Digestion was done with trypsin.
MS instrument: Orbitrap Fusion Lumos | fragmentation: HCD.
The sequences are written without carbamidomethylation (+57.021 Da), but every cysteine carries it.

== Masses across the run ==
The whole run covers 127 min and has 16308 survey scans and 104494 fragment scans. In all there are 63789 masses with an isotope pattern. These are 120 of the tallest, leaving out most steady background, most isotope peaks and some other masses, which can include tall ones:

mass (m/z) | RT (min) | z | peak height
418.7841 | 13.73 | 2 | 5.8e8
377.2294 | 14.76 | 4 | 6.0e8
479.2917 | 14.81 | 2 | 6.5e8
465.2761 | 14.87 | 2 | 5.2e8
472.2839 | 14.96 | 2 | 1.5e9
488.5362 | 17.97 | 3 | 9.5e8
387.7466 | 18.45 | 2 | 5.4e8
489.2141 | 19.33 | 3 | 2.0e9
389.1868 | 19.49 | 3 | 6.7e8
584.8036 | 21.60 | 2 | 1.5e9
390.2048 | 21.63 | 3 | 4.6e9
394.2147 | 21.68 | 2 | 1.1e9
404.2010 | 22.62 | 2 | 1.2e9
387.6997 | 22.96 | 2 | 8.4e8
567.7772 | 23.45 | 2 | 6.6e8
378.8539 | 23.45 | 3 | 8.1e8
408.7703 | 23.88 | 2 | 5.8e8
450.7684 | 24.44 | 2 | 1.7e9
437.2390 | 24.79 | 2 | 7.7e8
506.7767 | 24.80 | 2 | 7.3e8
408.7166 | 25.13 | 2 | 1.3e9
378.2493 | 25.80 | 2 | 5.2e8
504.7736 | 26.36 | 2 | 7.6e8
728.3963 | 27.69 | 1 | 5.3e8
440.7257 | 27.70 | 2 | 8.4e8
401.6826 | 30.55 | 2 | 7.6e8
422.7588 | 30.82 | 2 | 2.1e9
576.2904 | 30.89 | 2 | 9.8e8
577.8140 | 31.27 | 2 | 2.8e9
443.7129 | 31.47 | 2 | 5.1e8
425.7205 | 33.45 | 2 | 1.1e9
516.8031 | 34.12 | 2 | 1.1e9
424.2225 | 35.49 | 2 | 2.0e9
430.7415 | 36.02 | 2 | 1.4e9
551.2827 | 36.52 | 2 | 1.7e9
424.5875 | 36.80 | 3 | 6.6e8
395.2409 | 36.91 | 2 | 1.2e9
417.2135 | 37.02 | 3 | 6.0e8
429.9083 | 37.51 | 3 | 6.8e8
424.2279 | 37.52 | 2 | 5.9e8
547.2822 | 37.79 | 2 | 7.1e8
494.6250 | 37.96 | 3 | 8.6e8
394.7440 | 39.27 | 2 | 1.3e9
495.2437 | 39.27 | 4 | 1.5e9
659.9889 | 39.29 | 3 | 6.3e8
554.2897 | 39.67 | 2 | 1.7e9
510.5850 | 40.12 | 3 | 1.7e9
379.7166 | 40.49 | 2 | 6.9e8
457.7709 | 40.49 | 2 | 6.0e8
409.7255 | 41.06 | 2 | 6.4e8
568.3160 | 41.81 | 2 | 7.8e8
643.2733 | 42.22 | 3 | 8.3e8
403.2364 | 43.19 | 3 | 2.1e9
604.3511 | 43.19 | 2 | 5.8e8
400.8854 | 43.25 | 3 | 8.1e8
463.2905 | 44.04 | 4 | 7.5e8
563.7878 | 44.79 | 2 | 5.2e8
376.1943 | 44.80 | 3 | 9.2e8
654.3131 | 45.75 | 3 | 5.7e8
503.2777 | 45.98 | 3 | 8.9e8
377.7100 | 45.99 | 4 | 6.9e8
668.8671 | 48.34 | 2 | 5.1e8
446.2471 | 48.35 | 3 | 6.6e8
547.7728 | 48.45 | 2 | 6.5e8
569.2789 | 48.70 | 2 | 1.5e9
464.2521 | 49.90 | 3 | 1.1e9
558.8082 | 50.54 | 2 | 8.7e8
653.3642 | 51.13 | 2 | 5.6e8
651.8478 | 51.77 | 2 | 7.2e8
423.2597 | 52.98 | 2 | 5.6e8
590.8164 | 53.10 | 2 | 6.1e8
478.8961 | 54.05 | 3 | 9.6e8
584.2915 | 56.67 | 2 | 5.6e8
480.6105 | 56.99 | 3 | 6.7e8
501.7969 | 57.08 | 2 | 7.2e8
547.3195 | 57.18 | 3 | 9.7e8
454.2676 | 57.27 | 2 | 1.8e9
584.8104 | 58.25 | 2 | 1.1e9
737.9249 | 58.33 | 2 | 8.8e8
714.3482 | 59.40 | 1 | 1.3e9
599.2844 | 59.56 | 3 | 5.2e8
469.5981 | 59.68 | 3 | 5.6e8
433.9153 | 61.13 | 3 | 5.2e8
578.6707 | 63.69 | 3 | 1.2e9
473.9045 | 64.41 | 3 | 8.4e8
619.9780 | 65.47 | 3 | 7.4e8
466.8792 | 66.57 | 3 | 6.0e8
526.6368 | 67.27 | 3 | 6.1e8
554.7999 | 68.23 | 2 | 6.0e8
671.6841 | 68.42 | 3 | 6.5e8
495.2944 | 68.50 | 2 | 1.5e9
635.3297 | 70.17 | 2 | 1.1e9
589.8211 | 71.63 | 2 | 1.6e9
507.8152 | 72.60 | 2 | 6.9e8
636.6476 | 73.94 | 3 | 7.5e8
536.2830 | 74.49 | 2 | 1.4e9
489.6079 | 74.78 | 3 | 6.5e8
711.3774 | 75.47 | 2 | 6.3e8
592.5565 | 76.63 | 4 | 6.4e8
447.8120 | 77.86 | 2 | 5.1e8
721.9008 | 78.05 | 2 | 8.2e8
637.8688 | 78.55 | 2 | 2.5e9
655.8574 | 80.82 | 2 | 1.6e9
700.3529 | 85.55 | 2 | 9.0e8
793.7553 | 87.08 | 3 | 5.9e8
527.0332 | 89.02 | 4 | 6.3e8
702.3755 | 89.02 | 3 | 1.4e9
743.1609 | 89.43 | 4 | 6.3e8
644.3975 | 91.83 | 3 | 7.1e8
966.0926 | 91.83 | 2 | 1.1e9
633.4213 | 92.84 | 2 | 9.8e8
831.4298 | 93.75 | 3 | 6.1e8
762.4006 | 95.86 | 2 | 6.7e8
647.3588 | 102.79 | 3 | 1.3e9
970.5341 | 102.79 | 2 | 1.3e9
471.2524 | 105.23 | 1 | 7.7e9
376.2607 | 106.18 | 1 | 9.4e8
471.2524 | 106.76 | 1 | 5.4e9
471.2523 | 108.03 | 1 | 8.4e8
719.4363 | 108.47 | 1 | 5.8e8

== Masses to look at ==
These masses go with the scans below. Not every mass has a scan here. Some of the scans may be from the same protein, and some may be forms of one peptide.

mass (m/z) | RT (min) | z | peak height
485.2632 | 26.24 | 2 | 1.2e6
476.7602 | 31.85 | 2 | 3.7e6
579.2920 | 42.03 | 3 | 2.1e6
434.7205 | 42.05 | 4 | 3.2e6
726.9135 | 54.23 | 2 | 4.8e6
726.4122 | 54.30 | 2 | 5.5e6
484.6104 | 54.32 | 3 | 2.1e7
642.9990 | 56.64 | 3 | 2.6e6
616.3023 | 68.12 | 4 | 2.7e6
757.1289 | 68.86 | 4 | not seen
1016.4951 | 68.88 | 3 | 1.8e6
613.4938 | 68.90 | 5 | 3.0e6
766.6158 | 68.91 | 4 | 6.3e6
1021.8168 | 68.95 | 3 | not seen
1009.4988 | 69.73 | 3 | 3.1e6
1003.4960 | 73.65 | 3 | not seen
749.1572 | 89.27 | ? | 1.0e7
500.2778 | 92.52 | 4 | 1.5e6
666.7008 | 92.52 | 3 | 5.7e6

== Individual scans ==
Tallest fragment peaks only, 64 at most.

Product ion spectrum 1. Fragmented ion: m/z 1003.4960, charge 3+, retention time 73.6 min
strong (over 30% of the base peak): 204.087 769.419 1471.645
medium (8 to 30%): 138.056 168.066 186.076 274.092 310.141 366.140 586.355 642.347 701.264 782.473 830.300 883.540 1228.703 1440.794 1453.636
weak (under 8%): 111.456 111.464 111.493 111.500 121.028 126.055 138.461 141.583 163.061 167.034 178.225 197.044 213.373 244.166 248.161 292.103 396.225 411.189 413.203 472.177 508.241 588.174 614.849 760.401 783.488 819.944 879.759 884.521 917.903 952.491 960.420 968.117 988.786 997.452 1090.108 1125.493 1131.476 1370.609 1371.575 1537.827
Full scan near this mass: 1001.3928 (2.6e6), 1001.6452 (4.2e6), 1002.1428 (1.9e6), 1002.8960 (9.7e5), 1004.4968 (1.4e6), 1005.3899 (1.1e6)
Leading candidate: SN(-nh3)CDQLEKPSVETPPDPTFTPVPIQTK
Est. probability: 25%
Other candidates: SNCDQ(-nh3)LEKPSVETPPDPTFTPVPIQTK (prob. 10%)
Same sequence; the site is what is uncertain.
Peak identities, assuming the first: 248.161 y2, 310.141 int. PPD, 411.189 int. TPPD, 413.203 int. PSVE, 508.241 int. PPDPT, 586.355 y5, 588.174 b5, 614.849 y11++, 701.264 b6, 760.401 y14-H2O++, 769.419 y14++, 782.473 y7, 819.944 y15++, 830.300 b7, 883.540 y8, 1090.108 y20++, 1228.703 y11, 1370.609 b12, 1440.794 y13, 1453.636 b13-H2O, 1471.645 b13, 1537.827 y14

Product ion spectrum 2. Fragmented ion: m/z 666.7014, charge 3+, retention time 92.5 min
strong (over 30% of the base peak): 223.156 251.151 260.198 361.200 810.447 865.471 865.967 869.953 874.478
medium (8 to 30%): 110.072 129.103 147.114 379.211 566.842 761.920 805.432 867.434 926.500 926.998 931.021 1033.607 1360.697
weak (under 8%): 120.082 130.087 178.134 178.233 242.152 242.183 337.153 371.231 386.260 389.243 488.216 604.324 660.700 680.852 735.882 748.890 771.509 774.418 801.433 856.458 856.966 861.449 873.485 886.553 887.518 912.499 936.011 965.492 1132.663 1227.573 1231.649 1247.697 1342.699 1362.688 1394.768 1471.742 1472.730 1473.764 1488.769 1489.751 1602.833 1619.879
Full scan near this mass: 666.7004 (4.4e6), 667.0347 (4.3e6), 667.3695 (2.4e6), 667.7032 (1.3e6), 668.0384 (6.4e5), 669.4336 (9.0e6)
Leading candidate: HIQPGAFDVFDRLLELK
Est. probability: 99%
Peak identities: 110.072 immonium H, 120.082 immonium F, 129.103 y1-H2O, 130.087 y1-NH3, 147.114 y1, 223.156 a2, 242.152 int. IQ, 251.151 b2, 260.198 y2, 361.200 b3-H2O, 371.231 y3-H2O, 379.211 b3, 386.260 y6++, 389.243 y3, 488.216 int. PGAFD, 566.842 y9++, 604.324 b6, 660.700 precursor-H2O+++, 748.890 b13++, 761.920 y13++, 771.509 y6, 801.433 y14-H2O++, 805.432 b14++, 810.447 y14++, 861.449 b15-NH3++, 865.471 y15-H2O++, 865.967 y15-NH3++, 869.953 b15++, 874.478 y15++, 926.500 b16++, 926.998 b16++ iso1, 931.021 y16++, 965.492 b9, 1033.607 y8, 1227.573 b11, 1247.697 y10, 1394.768 y11, 1619.879 y14

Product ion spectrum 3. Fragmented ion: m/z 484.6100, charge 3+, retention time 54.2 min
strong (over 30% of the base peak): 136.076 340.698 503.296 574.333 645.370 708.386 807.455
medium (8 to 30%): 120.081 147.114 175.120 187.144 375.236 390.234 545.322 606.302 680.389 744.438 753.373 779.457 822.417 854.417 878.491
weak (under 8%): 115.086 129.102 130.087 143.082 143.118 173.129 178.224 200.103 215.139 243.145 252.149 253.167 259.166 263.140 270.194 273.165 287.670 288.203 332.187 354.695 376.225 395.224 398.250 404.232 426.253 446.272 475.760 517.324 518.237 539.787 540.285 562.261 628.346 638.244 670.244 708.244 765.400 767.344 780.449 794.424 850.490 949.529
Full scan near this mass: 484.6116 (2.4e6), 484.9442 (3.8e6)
Leading candidate: LRQFYVAAQSIR
Est. probability: 99%
Peak identities: 115.086 int. AA-CO, 120.081 immonium F, 136.076 immonium Y, 143.082 int. AA, 175.120 y1, 200.103 int. AQ, 243.145 y4-H2O++, 252.149 y4++, 253.167 b2-NH3, 263.140 int. YV, 270.194 b2, 273.165 b4++, 287.670 y5++, 288.203 y2, 354.695 b5++, 375.236 y3, 395.224 b6-H2O++, 398.250 b3, 404.232 b6++, 503.296 y4, 517.324 a4, 545.322 b4, 574.333 y5, 628.346 y6-NH3, 645.370 y6, 680.389 a5, 708.386 b5, 744.438 y7, 779.457 a6, 807.455 b6, 878.491 b7, 949.529 b8

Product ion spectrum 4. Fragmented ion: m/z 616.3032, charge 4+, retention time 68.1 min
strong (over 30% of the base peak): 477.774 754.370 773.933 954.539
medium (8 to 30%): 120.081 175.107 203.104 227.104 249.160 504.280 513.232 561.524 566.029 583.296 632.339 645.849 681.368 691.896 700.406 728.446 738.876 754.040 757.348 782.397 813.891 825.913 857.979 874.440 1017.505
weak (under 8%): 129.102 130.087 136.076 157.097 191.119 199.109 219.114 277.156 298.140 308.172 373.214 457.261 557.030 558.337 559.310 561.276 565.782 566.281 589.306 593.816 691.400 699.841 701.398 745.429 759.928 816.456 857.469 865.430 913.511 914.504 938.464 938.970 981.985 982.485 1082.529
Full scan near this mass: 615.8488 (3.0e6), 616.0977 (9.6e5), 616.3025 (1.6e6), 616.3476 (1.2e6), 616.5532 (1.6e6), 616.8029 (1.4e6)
Leading candidate: TTPEASGAPSSDAISRLEEEMRK
Est. probability: 99%
Peak identities: 129.102 y1-H2O, 130.087 y1-NH3, 175.107 a2, 203.104 b2, 298.140 int. PEA, 513.232 int. PEASGA, 565.782 y21++++, 583.296 y15+++, 589.306 y9++, 645.849 y10++, 681.368 y11++, 738.876 y12++, 754.040 y21+++, 754.370 y21+++ iso1, 782.397 y13++, 825.913 y14++, 865.430 y15-H2O++, 874.440 y15++, 938.464 y17++, 938.970 y17++ iso1, 981.985 y18++, 982.485 y18++ iso1, 1017.505 y19++
Likely interfering peptide: IGHPKPALLHSTFFPALQGAQTK (4+, m/z 615.60): 308.172 b3, 504.280 y5, 632.339 y6, 745.429 y7, 816.456 y8, 913.511 y9

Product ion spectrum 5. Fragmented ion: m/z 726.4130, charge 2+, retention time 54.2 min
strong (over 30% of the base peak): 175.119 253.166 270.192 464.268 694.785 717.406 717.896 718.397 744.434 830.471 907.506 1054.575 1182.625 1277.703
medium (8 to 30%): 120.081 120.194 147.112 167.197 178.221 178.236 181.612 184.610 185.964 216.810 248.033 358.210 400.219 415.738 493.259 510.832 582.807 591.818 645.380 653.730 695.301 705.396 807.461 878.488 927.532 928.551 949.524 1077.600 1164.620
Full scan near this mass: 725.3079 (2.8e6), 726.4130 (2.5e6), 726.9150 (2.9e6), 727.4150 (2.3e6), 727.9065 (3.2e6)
The same neutral mass as scan 3, in a different charge state and at about the same time. The peaks in common include scan 3's b2, b6, b7, b8, y1, y6 and y7.
Leading candidate: LRQFYVAAQSIR
Est. probability: 99%
Peak identities: 120.081 immonium F, 175.119 y1, 253.166 b2-NH3, 270.192 b2, 358.210 y3-NH3, 400.219 int. AQSI, 582.807 b10++, 591.818 y10++, 645.380 y6, 717.406 precursor-H2O++, 717.896 precursor-NH3++, 718.397 precursor-NH3++ iso1, 744.434 y7, 807.461 b6, 878.488 b7, 907.506 y8, 949.524 b8, 1054.575 y9, 1077.600 b9, 1164.620 b10, 1182.625 y10, 1277.703 b11

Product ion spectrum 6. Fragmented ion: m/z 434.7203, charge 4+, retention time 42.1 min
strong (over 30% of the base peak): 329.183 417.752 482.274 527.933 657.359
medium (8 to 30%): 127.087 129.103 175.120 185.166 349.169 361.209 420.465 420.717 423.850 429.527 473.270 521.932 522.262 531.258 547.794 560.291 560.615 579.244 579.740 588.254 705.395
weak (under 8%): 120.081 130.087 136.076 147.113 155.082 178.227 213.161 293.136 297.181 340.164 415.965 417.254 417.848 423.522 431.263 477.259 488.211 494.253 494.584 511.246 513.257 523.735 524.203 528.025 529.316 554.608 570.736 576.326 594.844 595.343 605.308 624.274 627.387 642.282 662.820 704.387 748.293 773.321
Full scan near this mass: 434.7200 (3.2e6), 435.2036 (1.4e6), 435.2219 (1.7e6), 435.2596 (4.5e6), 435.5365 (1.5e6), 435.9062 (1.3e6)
Leading candidate: GPTRDDMEIQVYRR
Est. probability: 99%
Peak identities: 127.087 a2, 136.076 immonium Y, 155.082 b2, 175.120 y1, 297.181 y4++, 361.209 y5++, 417.752 y6++, 420.465 y13++++, 420.717 y13++++ iso1, 473.270 y7-H2O++, 477.259 y3-NH3, 482.274 y7++, 488.211 int. TRDD, 494.253 y11+++, 527.933 y12+++, 547.794 y8++, 560.291 y13+++, 576.326 y4-NH3, 605.308 y9++, 624.274 b6-H2O, 642.282 b6, 662.820 y10++, 704.387 y5-NH3, 773.321 b7

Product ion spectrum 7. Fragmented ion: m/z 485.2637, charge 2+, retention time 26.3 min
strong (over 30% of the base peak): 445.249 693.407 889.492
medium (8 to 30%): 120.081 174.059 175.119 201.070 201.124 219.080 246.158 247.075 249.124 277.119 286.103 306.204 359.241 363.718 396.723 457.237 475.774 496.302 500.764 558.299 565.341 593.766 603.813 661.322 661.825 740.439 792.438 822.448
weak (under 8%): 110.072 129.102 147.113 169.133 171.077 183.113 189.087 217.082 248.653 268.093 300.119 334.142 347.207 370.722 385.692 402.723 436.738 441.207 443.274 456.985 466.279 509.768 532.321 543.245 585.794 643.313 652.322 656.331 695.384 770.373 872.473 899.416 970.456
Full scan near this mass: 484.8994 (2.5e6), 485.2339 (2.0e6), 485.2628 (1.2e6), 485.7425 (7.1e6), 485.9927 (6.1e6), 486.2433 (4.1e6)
Leading candidate: FEGAVYRK
Est. probability: 99%
Peak identities: 120.081 immonium F, 129.102 y1-H2O, 147.113 y1, 249.124 a2, 277.119 b2, 334.142 b3, 347.207 y6++, 402.723 y7-H2O++, 466.279 y3, 693.407 y6, 822.448 y7
Likely interfering peptide: DGTRKPVTDAENCHLAR (4+, m/z 485.74): 175.119 y1, 246.158 y2, 359.241 y3, 496.302 y4, 558.299 b5, 656.331 y5, 770.373 y6, 899.416 y7, 970.456 y8

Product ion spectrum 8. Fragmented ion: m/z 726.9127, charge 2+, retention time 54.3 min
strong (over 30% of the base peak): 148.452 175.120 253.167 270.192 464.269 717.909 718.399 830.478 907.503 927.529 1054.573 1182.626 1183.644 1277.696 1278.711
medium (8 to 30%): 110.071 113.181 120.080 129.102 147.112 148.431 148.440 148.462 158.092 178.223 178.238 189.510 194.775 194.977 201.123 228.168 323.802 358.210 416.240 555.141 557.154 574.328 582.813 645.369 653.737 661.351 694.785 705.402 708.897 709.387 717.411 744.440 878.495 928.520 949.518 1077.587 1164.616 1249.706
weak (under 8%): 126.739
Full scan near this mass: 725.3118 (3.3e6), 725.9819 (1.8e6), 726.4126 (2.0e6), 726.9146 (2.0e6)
Leading candidate: LRQFYVAAQSIR at M+1
Est. probability: 99%
Peak identities: 120.080 immonium F, 158.092 y1-NH3, 175.120 y1, 201.123 int. SI, 253.167 b2-NH3, 270.192 b2, 358.210 y3-NH3, 574.328 y5, 582.813 b10++, 645.369 y6, 661.351 y11-NH3++, 717.411 precursor-H2O++, 717.909 precursor-NH3++, 744.440 y7, 878.495 b7, 907.503 y8, 949.518 b8, 1054.573 y9, 1077.587 b9, 1164.616 b10, 1182.626 y10, 1249.706 a11, 1277.696 b11

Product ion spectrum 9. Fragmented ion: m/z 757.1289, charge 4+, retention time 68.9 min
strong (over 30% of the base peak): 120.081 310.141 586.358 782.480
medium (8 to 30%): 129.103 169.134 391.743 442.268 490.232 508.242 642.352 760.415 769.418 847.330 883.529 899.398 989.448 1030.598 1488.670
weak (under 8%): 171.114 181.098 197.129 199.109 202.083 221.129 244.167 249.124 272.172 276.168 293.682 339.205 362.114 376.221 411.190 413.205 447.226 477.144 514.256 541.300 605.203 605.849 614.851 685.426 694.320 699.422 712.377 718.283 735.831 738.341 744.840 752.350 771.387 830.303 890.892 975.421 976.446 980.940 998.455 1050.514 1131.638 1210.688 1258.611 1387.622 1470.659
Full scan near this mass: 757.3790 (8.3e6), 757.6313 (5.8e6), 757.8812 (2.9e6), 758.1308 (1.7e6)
Leading candidate: SNCDQLEKPSVETPPDPTFTPVPIQTK
Est. probability: 99%
Peak identities: 120.081 immonium F, 129.103 y1-H2O, 169.134 int. PV-CO, 171.114 int. TP-CO, 181.098 int. TP-H2O, 197.129 int. PV, 199.109 int. TP, 202.083 b2, 221.129 int. TF-CO, 249.124 int. TF, 293.682 y5++, 310.141 int. PPD, 339.205 int. PIQ, 362.114 b3, 376.221 y3, 391.743 y7++, 411.190 int. TPPD, 413.205 int. PSVE, 442.268 y8++, 447.226 int. PTFT, 477.144 b4, 508.242 int. PPDPT, 514.256 int. PSVET, 586.358 y5, 605.203 b5, 605.849 y11-H2O++, 614.851 y11++, 685.426 y6, 694.320 b12++, 712.377 y13-NH3++, 718.283 b6, 735.831 b13-H2O++, 744.840 b13++, 760.415 y14-H2O++, 769.418 y14++, 782.480 y7, 830.303 b7-NH3, 847.330 b7, 883.529 y8, 890.892 b16-NH3++, 899.398 b16++, 975.421 b8, 989.448 b18-H2O++, 998.455 b18++, 1030.598 y9, 1131.638 y10, 1210.688 y11-H2O, 1387.622 b12, 1470.659 b13-H2O, 1488.670 b13

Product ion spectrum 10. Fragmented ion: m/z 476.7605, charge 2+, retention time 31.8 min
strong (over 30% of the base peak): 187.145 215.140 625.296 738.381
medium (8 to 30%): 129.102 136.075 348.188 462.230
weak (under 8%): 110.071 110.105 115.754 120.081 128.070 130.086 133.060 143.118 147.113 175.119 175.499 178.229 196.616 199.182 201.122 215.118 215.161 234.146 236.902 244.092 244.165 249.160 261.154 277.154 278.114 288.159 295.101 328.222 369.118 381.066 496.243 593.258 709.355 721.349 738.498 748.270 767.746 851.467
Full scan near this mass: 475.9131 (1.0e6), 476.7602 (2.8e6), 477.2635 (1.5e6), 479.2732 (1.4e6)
Leading candidate: TIIYNNSK
Est. probability: 90%
Peak identities: 129.102 y1-H2O, 130.086 y1-NH3, 136.075 immonium Y, 147.113 y1, 187.145 a2, 215.140 b2, 234.146 y2, 249.160 int. IY-CO, 277.154 int. IY, 278.114 int. YN, 328.222 b3, 348.188 y3, 462.230 y4, 625.296 y5, 721.349 y6-NH3, 738.381 y6, 851.467 y7

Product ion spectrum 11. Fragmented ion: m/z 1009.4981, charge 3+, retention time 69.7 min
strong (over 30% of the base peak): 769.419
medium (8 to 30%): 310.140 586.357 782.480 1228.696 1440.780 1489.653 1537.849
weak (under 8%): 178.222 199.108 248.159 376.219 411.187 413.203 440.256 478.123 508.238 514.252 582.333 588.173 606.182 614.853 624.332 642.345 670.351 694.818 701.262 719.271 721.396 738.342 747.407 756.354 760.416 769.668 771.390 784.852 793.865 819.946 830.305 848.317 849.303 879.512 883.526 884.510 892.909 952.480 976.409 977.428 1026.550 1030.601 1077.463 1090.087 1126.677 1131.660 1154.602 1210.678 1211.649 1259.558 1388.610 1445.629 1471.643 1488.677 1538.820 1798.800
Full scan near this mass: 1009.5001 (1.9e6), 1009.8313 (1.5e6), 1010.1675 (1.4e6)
Relative to scan 9, this peptide measures about 0.99 Da heavier. The peaks in common include scan 9's y3, y5, y7, y8, y9, y10, y11++ and y14++. Shifted by that mass: scan 9's b4 to 478.123, b5 to 606.182, b6 to 719.271, b7 to 848.317, b8 to 976.409.
Leading candidate: SN(deam)CDQLEKPSVETPPDPTFTPVPIQTK
Est. probability: 95%
Peak identities: 199.108 int. TP, 248.159 y2, 310.140 int. PPD, 376.219 y3, 411.187 int. TPPD, 413.203 int. PSVE, 478.123 b4, 514.252 int. PSVET, 586.357 y5, 588.173 b5-H2O, 606.182 b5, 614.853 y11++, 701.262 b6-H2O, 719.271 b6, 760.416 y14-H2O++, 769.419 y14++, 782.480 y7, 784.852 b14-H2O++, 793.865 b14++, 819.946 y15++, 830.305 b7-H2O, 848.317 b7, 883.526 y8, 976.409 b8, 1030.601 y9, 1090.087 y20++, 1131.660 y10, 1154.602 y21++, 1210.678 y11-H2O, 1211.649 y11-NH3, 1228.696 y11, 1259.558 b11, 1388.610 b12, 1440.780 y13, 1471.643 b13-H2O, 1489.653 b13, 1537.849 y14, 1798.800 b16

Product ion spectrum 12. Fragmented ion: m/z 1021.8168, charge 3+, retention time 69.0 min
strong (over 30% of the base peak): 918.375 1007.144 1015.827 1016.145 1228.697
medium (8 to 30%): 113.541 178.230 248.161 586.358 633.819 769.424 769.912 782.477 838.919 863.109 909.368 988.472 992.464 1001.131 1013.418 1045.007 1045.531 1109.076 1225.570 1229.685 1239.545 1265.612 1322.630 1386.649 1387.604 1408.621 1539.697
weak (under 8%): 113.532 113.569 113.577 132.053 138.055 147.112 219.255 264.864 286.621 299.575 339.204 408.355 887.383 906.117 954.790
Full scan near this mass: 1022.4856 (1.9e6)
Leading candidate: SNCDQLEKPSVETPPDPTFTPVPIQTK + a calcium ion in place of two protons (+37.947 Da) (site open)
Est. probability: 40%
Peak identities: 147.112 y1, 248.161 y2, 339.204 int. PIQ, 586.358 y5, 782.477 y7, 838.919 y15++, 909.368 b16-H2O++, 918.375 b16++, 954.790 y25+++, 1015.827 precursor-H2O+++, 1016.145 precursor-NH3+++, 1045.007 y19++, 1109.076 y20++, 1228.697 y11, 1239.545 b22++, 1387.604 b12, 1408.621 b25++

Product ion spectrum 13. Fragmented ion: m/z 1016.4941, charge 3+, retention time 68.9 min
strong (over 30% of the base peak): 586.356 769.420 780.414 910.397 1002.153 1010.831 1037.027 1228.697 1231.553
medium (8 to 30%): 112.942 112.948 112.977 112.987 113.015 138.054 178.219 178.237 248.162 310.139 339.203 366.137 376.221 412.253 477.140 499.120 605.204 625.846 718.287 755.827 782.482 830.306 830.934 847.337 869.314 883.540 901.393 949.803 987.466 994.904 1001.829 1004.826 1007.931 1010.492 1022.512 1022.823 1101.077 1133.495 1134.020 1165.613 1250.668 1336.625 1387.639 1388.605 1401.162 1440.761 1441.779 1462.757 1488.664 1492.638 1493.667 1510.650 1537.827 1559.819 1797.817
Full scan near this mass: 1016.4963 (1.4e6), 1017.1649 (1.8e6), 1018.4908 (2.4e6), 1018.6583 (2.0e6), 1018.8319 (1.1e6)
Against scan 9, this peptide measures about 21.97 Da heavier. The peaks in common include scan 9's b6, b7, b12, b13, y3, y5, y7 and y8. Moved by the same mass, divided by the ion's charge: scan 9's b16++ to 910.397, y14++ to 780.414.
Leading candidate: SNCDQLEKPSVETPPDPTFTPVPIQTK, carrying a sodium ion in place of a proton (+21.982 Da) at an undetermined site
Est. probability: 90%
Peak identities: 248.162 y2, 339.203 int. PIQ, 376.221 y3, 477.140 b4, 586.356 y5, 605.204 b5, 718.287 b6, 780.414 y14++, 782.482 y7, 830.306 b7-NH3, 830.934 y15++, 847.337 b7, 883.540 y8, 901.393 b16-H2O++, 910.397 b16++, 1010.492 precursor-H2O+++, 1010.831 precursor-NH3+++, 1037.027 y19++, 1101.077 y20++, 1133.495 b20++, 1165.613 y21++, 1228.697 y11, 1231.553 b22++, 1336.625 b24++, 1387.639 b12, 1462.757 y13, 1488.664 b13, 1559.819 y14

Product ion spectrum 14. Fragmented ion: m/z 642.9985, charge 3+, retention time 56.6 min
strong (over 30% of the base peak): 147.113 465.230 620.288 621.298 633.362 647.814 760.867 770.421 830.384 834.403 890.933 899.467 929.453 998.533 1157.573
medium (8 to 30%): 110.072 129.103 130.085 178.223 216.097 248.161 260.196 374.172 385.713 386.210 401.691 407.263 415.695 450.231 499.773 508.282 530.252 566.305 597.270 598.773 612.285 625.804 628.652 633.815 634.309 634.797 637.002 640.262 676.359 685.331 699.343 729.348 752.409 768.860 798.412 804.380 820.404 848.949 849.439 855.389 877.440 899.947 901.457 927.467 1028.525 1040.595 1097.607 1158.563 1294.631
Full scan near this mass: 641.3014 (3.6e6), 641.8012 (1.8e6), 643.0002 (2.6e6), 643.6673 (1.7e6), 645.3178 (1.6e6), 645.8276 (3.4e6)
Leading candidate: TEARPGSMVVEHPEFLK
Est. probability: 99%
Peak identities: 110.072 immonium H, 129.103 y1-H2O, 130.085 y1-NH3, 147.113 y1, 260.196 y2, 374.172 int. PEF, 385.713 y6++, 407.263 y3, 415.695 b8++, 450.231 y7++, 465.230 b9++, 499.773 y8++, 633.362 y5, 637.002 precursor-H2O+++, 647.814 b12++, 699.343 b7, 752.409 y6-H2O, 760.867 b14++, 770.421 y6, 830.384 b8, 834.403 b15++, 848.949 y15++, 890.933 b16++, 899.467 y7, 901.457 a9, 929.453 b9, 998.533 y8, 1028.525 b10, 1097.607 y9, 1157.573 b11, 1294.631 b12

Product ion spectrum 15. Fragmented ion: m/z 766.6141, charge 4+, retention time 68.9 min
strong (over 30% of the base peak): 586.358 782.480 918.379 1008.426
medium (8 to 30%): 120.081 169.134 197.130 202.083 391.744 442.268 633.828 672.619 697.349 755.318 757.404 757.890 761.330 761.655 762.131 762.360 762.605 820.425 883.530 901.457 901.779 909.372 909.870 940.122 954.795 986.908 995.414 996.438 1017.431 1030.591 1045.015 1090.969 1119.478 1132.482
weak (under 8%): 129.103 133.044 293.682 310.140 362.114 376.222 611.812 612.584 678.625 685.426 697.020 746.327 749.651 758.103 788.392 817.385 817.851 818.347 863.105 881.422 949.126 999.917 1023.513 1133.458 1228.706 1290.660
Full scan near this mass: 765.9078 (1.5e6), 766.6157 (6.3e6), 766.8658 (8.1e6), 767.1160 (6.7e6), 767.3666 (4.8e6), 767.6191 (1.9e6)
Against scan 9, this peptide measures about 37.94 Da heavier. The peaks in common include scan 9's y5, y5++, y6, y7, y7++, y8, y8++ and y9. Shifted by that mass, divided by the ion's charge: scan 9's b16++ to 918.379, b18++ to 1017.431, y14++ to 788.392.
Leading candidate: SNCDQLEKPSVETPPDPTFTPVPIQTK + a calcium ion in place of two protons (+37.947 Da) (site open)
Est. probability: 90%
Peak identities: 120.081 immonium F, 129.103 y1-H2O, 133.044 immonium C(cam), 169.134 int. PV-CO, 197.130 int. PV, 202.083 b2, 293.682 y5++, 362.114 b3, 376.222 y3, 391.744 y7++, 442.268 y8++, 586.358 y5, 685.426 y6, 762.360 precursor-NH3++++, 762.605 precursor-NH3++++ iso1, 782.480 y7, 788.392 y14++, 820.425 y22+++, 863.105 y23+++, 883.530 y8, 901.457 y24+++, 909.372 b16-H2O++, 909.870 b16-NH3++, 918.379 b16++, 954.795 y25+++, 1008.426 b18-H2O++, 1017.431 b18++, 1030.591 y9, 1045.015 y19++, 1090.969 b19++, 1132.482 b20-H2O++, 1228.706 y11

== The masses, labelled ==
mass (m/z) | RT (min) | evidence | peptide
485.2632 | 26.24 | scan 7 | FEGAVYRK
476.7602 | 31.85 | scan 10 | TIIYNNSK
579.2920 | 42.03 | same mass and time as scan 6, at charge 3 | GPTRDDMEIQVYRR
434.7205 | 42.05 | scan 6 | GPTRDDMEIQVYRR
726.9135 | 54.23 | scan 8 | LRQFYVAAQSIR at M+1
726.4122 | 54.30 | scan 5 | LRQFYVAAQSIR
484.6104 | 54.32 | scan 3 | LRQFYVAAQSIR
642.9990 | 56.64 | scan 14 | TEARPGSMVVEHPEFLK
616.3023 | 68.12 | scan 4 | TTPEASGAPSSDAISRLEEEMRK
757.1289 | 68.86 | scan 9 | SNCDQLEKPSVETPPDPTFTPVPIQTK
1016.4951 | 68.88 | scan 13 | SNCDQLEKPSVETPPDPTFTPVPIQTK with a sodium ion in place of a proton (+21.982 Da); the site is not settled
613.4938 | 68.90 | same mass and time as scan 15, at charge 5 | SNCDQLEKPSVETPPDPTFTPVPIQTK and a calcium ion in place of two protons (+37.947 Da), position not fixed by the fragments
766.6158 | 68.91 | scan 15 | SNCDQLEKPSVETPPDPTFTPVPIQTK, carrying a calcium ion in place of two protons (+37.947 Da) at an undetermined site
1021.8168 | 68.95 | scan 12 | SNCDQLEKPSVETPPDPTFTPVPIQTK + a calcium ion in place of two protons (+37.947 Da) (site open) (only a guess)
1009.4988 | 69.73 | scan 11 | SN(deam)CDQLEKPSVETPPDPTFTPVPIQTK
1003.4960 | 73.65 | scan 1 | SN(-nh3)CDQLEKPSVETPPDPTFTPVPIQTK (only a guess)
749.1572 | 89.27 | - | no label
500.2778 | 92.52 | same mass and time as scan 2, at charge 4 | HIQPGAFDVFDRLLELK
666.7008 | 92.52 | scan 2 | HIQPGAFDVFDRLLELK